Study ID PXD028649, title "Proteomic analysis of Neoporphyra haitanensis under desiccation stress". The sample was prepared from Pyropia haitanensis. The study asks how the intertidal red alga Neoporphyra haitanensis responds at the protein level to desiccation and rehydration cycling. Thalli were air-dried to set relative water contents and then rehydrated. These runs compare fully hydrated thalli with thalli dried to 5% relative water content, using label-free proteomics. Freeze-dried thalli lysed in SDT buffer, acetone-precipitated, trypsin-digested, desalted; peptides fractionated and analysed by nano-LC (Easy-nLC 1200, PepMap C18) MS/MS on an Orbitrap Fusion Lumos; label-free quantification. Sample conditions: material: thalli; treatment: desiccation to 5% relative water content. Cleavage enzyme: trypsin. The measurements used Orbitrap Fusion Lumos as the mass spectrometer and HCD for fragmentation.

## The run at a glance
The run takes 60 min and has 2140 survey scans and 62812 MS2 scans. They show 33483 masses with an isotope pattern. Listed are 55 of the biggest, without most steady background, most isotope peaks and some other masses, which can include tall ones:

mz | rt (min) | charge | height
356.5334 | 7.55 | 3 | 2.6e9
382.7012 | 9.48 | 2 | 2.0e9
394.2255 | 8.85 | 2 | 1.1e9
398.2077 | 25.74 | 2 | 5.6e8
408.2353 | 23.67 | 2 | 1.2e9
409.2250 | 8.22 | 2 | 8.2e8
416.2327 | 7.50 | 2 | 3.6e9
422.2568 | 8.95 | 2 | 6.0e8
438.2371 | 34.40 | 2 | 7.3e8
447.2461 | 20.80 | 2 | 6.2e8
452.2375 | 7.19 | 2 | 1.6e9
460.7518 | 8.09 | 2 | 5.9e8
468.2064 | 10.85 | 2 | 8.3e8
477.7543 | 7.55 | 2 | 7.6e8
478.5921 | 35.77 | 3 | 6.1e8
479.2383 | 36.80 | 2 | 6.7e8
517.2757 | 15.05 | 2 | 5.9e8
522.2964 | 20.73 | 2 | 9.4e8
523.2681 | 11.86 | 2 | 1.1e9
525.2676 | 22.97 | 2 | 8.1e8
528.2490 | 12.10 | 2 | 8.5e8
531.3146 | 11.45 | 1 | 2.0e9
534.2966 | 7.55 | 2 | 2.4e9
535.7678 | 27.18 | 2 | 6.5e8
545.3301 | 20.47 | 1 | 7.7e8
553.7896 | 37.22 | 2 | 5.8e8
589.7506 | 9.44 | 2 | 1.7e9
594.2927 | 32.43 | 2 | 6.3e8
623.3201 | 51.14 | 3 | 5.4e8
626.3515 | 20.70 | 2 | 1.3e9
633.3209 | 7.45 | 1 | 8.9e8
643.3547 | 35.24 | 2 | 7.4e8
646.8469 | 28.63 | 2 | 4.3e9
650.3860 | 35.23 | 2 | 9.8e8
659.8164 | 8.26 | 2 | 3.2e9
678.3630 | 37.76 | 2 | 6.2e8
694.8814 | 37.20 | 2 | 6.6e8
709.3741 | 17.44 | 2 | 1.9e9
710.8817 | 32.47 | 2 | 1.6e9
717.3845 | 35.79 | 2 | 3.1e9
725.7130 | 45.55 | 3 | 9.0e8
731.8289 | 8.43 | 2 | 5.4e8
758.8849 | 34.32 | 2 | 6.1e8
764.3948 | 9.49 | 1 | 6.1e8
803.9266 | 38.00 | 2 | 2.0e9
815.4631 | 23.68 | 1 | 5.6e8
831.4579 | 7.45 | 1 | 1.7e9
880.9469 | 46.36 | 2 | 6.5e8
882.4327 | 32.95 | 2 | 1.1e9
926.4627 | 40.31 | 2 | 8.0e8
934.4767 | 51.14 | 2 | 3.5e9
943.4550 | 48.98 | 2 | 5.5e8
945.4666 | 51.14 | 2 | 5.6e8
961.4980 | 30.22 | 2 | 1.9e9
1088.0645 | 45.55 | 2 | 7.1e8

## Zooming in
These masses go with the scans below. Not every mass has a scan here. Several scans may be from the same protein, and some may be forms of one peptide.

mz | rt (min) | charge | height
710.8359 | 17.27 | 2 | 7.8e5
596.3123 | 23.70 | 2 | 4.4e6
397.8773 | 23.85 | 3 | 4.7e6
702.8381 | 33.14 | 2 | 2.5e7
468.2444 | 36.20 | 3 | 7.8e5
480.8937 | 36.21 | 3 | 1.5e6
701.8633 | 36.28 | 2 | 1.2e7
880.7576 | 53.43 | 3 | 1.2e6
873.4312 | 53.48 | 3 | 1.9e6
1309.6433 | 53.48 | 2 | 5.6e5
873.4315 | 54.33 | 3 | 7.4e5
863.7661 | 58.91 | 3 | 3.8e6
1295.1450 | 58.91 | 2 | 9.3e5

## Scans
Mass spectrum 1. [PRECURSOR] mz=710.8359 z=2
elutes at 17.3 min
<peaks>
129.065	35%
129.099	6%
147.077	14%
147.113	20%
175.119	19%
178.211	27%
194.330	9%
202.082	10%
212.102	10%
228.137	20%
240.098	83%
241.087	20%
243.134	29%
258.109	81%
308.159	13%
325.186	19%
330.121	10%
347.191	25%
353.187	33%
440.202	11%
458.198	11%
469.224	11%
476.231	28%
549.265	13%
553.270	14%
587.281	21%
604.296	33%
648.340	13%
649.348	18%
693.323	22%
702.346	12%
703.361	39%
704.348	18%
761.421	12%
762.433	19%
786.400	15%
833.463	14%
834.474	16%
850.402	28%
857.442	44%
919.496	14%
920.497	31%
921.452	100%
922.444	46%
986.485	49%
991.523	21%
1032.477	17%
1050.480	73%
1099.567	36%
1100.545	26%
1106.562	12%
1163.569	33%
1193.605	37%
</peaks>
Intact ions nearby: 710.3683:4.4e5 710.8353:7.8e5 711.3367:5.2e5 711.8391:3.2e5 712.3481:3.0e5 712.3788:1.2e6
Peptide matches:
1. EQIEAM[+15.9949]VQEAEK	near certain
From: Uncharacterized protein (I4F81_002479, A0ACC3BQT9, Pyropia yezoensis)
Peak identities: {"y1": 147.11, "y3": 347.19, "y4": 476.23, "y5": 604.30, "y6": 703.36, "y7": 850.40, "y8": 921.45, "y9": 1050.48, "y10": 1163.57, "b2": 258.11, "y7-CH4SO": 786.40, "y8-CH4SO": 857.44, "y9-CH4SO": 986.49, "y9-H2O": 1032.48, "y10-CH4SO": 1099.57, "b2-H2O": 240.10, "b3-H2O": 353.19, "b5-H2O": 553.27, "IE internal": 243.13}

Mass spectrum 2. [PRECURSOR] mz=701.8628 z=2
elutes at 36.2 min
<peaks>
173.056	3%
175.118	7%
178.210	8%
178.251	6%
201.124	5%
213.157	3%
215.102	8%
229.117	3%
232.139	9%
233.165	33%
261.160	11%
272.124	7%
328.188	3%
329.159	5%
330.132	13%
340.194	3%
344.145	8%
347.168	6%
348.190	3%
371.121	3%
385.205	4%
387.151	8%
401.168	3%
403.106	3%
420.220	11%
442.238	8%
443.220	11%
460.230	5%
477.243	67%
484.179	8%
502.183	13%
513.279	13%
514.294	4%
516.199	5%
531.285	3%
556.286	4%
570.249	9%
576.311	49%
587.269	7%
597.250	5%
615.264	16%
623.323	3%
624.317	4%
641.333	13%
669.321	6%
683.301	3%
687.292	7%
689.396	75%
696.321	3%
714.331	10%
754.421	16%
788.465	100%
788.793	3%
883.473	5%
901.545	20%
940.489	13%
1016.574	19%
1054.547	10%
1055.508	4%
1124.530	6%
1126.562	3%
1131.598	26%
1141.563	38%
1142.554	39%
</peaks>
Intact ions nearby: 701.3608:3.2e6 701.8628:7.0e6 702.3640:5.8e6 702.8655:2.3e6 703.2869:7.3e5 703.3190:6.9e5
Peptide matches:
1. GDVDDIVLVGGSTR	near certain
From: Uncharacterized protein (I4F81_002479, A0ACC3BQT9, Pyropia yezoensis)
Peak identities: {"y1": 175.12, "y4": 420.22, "y5": 477.24, "y6": 576.31, "y7": 689.40, "y8": 788.47, "y9": 901.55, "y10": 1016.57, "y11": 1131.60, "b2": 173.06, "b3": 272.12, "b4": 387.15, "b5": 502.18, "b6": 615.26, "b7": 714.33, "b6-H2O": 597.25, "b7-H2O": 696.32, "a6": 587.27, "DI-CO internal": 201.12, "DV internal": 215.10, "DI internal": 229.12, "DIV internal": 328.19, "DVD internal": 330.13, "DDI internal": 344.15}

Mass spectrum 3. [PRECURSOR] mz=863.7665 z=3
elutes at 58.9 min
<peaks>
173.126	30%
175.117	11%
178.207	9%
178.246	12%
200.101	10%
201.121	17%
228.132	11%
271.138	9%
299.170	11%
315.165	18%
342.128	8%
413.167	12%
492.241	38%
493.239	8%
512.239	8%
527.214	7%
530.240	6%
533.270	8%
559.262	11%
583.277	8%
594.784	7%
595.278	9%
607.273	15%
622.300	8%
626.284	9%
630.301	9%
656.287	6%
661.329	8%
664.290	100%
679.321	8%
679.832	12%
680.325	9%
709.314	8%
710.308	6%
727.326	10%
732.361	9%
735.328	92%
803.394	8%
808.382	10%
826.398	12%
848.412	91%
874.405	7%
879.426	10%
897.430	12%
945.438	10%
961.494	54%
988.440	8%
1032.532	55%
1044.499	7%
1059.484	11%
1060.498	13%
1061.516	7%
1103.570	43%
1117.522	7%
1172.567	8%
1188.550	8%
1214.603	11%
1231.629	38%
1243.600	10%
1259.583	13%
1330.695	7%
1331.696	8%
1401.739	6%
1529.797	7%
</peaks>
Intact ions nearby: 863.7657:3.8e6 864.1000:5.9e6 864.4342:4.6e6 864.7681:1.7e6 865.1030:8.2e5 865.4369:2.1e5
Peptide matches:
1. SINPDEAVAYGAAVQAAILAGDTSER	near certain
From: Uncharacterized protein (I4F81_002479, A0ACC3BQT9, Pyropia yezoensis)
Peak identities: {"y1": 175.12, "y4": 492.24, "y5": 607.27, "y6": 664.29, "y7": 735.33, "y8": 848.41, "y9": 961.49, "y10": 1032.53, "y11": 1103.57, "y12": 1231.63, "y13": 1330.70, "y14": 1401.74, "y16": 1529.80, "b2": 201.12, "b3": 315.17, "b6": 656.29, "b7": 727.33, "b8": 826.40, "b9": 897.43, "b10": 1060.50, "b11": 1117.52, "b12": 1188.55, "b13": 1259.58, "y12-NH3": 1214.60, "b7-H2O": 709.31, "b7-NH3": 710.31, "b8-H2O": 808.38, "b9-H2O": 879.43, "a2": 173.13, "QAA internal": 271.14, "AVQ internal": 299.17, "PDE internal": 342.13, "PDEA internal": 413.17, "PDEAV internal": 512.24, "y13 isotope": 1331.70}

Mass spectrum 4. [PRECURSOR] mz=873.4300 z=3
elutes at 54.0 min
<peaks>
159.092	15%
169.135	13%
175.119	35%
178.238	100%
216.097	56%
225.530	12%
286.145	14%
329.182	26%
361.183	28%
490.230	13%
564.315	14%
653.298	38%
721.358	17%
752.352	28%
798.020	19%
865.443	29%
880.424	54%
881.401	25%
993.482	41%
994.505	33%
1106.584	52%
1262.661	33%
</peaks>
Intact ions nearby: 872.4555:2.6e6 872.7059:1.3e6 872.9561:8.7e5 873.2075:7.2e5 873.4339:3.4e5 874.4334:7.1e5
Peptide matches:
1. SQIFSTYADNQTGVLIQVYEGER	near certain
From: Uncharacterized protein (I4F81_002479, A0ACC3BQT9, Pyropia yezoensis)
Peak identities: {"y1": 175.12, "y3": 361.18, "y4": 490.23, "y5": 653.30, "y6": 752.35, "y7": 880.42, "y8": 993.48, "y9": 1106.58, "y11": 1262.66, "b2": 216.10, "b3": 329.18, "b8-NH3": 881.40}

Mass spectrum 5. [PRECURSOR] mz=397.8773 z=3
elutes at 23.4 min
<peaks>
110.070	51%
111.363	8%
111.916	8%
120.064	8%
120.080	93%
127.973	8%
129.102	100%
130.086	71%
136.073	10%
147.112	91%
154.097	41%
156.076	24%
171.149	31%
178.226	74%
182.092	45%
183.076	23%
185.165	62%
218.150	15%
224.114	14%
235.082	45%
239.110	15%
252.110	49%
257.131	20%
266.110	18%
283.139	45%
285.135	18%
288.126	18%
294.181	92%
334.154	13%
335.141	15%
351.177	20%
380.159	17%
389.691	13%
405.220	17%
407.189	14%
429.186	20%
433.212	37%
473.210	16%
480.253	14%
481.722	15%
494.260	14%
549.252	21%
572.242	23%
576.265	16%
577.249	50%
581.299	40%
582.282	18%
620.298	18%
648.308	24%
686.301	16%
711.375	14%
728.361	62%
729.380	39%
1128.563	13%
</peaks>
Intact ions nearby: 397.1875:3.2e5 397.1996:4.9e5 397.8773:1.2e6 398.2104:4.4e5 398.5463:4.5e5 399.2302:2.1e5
Peptide matches:
1. LVNHFSAEFK	near certain
From: Uncharacterized protein (I4F81_002479, A0ACC3BQT9, Pyropia yezoensis)
Peak identities: {"y1": 147.11, "y2": 294.18, "y4": 494.26, "y6": 728.36, "y7(2+)": 433.21, "y1-H2O": 129.10, "y1-NH3": 130.09, "y8-NH3(2+)": 481.72, "a2": 185.17, "VNH internal": 351.18, "immonium H": 110.07, "immonium F": 120.08}

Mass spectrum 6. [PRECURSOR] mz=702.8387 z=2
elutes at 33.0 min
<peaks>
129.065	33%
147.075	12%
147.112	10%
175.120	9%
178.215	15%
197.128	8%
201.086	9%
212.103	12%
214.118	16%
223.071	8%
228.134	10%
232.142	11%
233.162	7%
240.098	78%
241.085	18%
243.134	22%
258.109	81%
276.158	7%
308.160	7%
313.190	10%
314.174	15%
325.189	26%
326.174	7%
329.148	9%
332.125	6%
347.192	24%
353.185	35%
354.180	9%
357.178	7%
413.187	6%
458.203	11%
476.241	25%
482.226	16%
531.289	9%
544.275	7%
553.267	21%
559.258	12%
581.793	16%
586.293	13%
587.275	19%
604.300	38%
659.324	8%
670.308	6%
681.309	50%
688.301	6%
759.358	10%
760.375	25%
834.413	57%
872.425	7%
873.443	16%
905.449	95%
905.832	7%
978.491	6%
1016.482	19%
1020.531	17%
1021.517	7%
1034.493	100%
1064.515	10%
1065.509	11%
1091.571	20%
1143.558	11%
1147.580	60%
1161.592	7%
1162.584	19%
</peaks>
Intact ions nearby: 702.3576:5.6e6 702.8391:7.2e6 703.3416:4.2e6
Compared with scan 1, this peptide measures about 15.99 Da lighter. Recurring here: scan 1's b2, y1, y3, y4 and y5. Moved by the same mass: scan 1's y7 to 834.41, y8 to 905.45, y9 to 1034.49, y10 to 1147.58.
Peptide matches:
1. EQIEAMVQEAEK	near certain
From: Uncharacterized protein (I4F81_002479, A0ACC3BQT9, Pyropia yezoensis)
Peak identities: {"y1": 147.11, "y2": 276.16, "y3": 347.19, "y4": 476.24, "y5": 604.30, "y7": 834.41, "y8": 905.45, "y9": 1034.49, "y10": 1147.58, "b2": 258.11, "y5-H2O": 586.29, "y5-NH3": 587.28, "y9-H2O": 1016.48, "b2-H2O": 240.10, "b2-NH3": 241.09, "b3-H2O": 353.19, "b4-H2O": 482.23, "b5-H2O": 553.27, "IE internal": 243.13, "IEA internal": 314.17, "QEA internal": 329.15, "VQE internal": 357.18}

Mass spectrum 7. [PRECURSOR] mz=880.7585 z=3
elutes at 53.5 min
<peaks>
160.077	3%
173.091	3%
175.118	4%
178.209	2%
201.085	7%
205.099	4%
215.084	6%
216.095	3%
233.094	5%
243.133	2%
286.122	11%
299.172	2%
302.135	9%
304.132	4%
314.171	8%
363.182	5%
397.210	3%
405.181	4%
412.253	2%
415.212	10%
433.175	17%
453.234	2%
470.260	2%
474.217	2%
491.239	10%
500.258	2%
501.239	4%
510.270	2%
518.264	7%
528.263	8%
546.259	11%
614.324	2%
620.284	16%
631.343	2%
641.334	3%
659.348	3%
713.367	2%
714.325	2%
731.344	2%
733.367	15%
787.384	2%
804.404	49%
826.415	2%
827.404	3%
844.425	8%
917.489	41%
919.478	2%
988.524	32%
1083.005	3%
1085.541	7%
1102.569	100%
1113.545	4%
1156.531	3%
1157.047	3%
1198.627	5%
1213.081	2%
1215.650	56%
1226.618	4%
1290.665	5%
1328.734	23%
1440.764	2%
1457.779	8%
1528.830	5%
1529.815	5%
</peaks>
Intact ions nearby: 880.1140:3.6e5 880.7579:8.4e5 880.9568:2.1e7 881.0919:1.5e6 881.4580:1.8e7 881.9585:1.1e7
Peptide matches: not identified

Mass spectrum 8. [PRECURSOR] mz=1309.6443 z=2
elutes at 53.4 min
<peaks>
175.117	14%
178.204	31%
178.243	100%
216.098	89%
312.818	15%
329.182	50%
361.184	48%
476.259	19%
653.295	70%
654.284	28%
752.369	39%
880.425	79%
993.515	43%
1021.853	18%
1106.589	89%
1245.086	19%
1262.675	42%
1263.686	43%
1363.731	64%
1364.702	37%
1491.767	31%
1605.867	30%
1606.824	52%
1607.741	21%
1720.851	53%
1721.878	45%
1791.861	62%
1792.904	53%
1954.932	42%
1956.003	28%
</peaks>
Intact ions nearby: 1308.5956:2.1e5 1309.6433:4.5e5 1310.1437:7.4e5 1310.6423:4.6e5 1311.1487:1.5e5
The same neutral mass as scan 4, at another charge. The peaks in common include scan 4's b3, y1, y3, y5, y6, y7, y9 and y11.
Peptide matches:
1. SQIFSTYADNQTGVLIQVYEGER	near certain
From: Uncharacterized protein (I4F81_002479, A0ACC3BQT9, Pyropia yezoensis)
Peak identities: {"y1": 175.12, "y3": 361.18, "y5": 653.30, "y6": 752.37, "y7": 880.43, "y8": 993.52, "y9": 1106.59, "y11": 1262.68, "y12": 1363.73, "y13": 1491.77, "y15": 1720.85, "y16": 1791.86, "y17": 1954.93, "b2": 216.10, "b3": 329.18, "b4": 476.26, "b15-H2O": 1607.74, "y11 isotope": 1263.69}

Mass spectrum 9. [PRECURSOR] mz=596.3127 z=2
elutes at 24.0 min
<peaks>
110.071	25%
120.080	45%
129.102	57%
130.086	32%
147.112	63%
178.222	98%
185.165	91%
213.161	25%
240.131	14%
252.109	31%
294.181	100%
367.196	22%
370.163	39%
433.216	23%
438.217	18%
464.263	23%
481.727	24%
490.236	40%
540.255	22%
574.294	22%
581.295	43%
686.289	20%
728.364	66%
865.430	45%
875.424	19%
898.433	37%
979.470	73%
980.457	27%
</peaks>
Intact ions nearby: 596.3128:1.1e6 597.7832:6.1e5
The same neutral mass as scan 5, in a different charge state. Recurring here: scan 5's y1, y2, y6 and y7(2+).
Peptide matches:
1. LVNHFSAEFK	near certain
From: Uncharacterized protein (I4F81_002479, A0ACC3BQT9, Pyropia yezoensis)
Peak identities: {"y1": 147.11, "y2": 294.18, "y5": 581.30, "y6": 728.36, "y7": 865.43, "y7(2+)": 433.22, "y8": 979.47, "y8(2+)": 490.24, "b2": 213.16, "b4": 464.26, "b8": 898.43, "y1-H2O": 129.10, "y1-NH3": 130.09, "y8-NH3(2+)": 481.73, "a2": 185.17, "NH internal": 252.11, "immonium H": 110.07, "immonium F": 120.08}

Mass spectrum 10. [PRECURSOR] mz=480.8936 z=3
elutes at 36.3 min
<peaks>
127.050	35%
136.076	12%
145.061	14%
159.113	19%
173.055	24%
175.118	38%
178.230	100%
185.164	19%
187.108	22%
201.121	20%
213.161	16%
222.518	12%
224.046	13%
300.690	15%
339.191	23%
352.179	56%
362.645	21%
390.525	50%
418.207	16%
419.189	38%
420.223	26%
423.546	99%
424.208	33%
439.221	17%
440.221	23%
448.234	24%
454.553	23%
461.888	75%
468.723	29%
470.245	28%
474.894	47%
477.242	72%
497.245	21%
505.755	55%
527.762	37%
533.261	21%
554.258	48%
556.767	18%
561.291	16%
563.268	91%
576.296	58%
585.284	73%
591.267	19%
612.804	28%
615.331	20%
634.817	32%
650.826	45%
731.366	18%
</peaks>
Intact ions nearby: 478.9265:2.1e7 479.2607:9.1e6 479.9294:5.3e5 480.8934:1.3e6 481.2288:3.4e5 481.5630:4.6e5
Peptide matches:
1. GDVDDIVLVGGSTR + a calcium ion in place of two protons (+37.947 Da) (site open)	toss-up
From: Uncharacterized protein (I4F81_002479, A0ACC3BQT9, Pyropia yezoensis), if the peptide is right
Peak identities: {"y1": 175.12, "y4": 420.22, "y5": 477.24, "y10(2+)": 527.76, "y11(2+)": 585.28, "y12(2+)": 634.82, "y12(3+)": 423.55, "y13(3+)": 461.89, "b2": 173.06, "a2": 145.06, "precursor-H2O(3+)": 474.89}

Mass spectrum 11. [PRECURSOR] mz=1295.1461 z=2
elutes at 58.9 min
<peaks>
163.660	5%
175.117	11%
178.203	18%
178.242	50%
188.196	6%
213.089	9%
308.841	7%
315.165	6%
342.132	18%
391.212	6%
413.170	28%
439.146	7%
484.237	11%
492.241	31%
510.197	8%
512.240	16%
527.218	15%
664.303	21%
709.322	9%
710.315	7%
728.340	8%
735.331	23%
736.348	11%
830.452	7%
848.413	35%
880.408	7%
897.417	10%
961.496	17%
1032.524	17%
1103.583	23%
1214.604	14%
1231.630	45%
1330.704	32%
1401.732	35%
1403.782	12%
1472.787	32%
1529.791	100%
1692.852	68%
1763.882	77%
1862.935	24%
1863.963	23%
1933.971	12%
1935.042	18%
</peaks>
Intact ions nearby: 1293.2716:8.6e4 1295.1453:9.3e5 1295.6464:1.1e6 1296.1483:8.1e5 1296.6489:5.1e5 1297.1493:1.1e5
The same neutral mass as scan 3, at another charge and at about the same time. Recurring here: that scan's y8, y9, y10, y11, y12, y13, y14 and y16.
Peptide matches:
1. SINPDEAVAYGAAVQAAILAGDTSER	near certain
From: Uncharacterized protein (I4F81_002479, A0ACC3BQT9, Pyropia yezoensis)
Peak identities: {"y1": 175.12, "y4": 492.24, "y6": 664.30, "y7": 735.33, "y8": 848.41, "y9": 961.50, "y10": 1032.52, "y11": 1103.58, "y12": 1231.63, "y13": 1330.70, "y14": 1401.73, "y15": 1472.79, "y16": 1529.79, "y17": 1692.85, "y18": 1763.88, "y19": 1862.94, "y20": 1933.97, "b3": 315.17, "b9": 897.42, "y12-NH3": 1214.60, "b7-H2O": 709.32, "b9-NH3": 880.41, "PD internal": 213.09}

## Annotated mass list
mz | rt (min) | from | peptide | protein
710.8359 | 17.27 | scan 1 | EQIEAM[+15.9949]VQEAEK | Uncharacterized protein (A0ACC3BQT9)
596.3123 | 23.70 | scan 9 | LVNHFSAEFK | Uncharacterized protein (A0ACC3BQT9)
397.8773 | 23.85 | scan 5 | LVNHFSAEFK | Uncharacterized protein (A0ACC3BQT9)
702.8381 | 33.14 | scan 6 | EQIEAMVQEAEK | Uncharacterized protein (A0ACC3BQT9)
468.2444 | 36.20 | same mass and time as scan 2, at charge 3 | GDVDDIVLVGGSTR | Uncharacterized protein (A0ACC3BQT9)
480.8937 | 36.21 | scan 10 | GDVDDIVLVGGSTR, carrying a calcium ion in place of two protons (+37.947 Da) at an undetermined site (only a guess) | Uncharacterized protein (A0ACC3BQT9), if the peptide is right
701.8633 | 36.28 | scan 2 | GDVDDIVLVGGSTR | Uncharacterized protein (A0ACC3BQT9)
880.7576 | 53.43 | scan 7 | unknown | -
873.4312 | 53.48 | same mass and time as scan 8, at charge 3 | SQIFSTYADNQTGVLIQVYEGER | Uncharacterized protein (A0ACC3BQT9)
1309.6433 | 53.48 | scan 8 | SQIFSTYADNQTGVLIQVYEGER | Uncharacterized protein (A0ACC3BQT9)
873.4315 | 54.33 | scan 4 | SQIFSTYADNQTGVLIQVYEGER | Uncharacterized protein (A0ACC3BQT9)
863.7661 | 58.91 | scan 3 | SINPDEAVAYGAAVQAAILAGDTSER | Uncharacterized protein (A0ACC3BQT9)
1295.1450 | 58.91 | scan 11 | SINPDEAVAYGAAVQAAILAGDTSER | Uncharacterized protein (A0ACC3BQT9)

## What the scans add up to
- Scans 1, 2, 3, 4, 5, 6, 8, 9 and 11: 5 peptides of Uncharacterized protein (I4F81_002479, A0ACC3BQT9, Pyropia yezoensis). These scans cover residues 248-257, 340-353, 373-398, 436-458 and 524-535 of its 663 residues. Scan 10 may belong here too.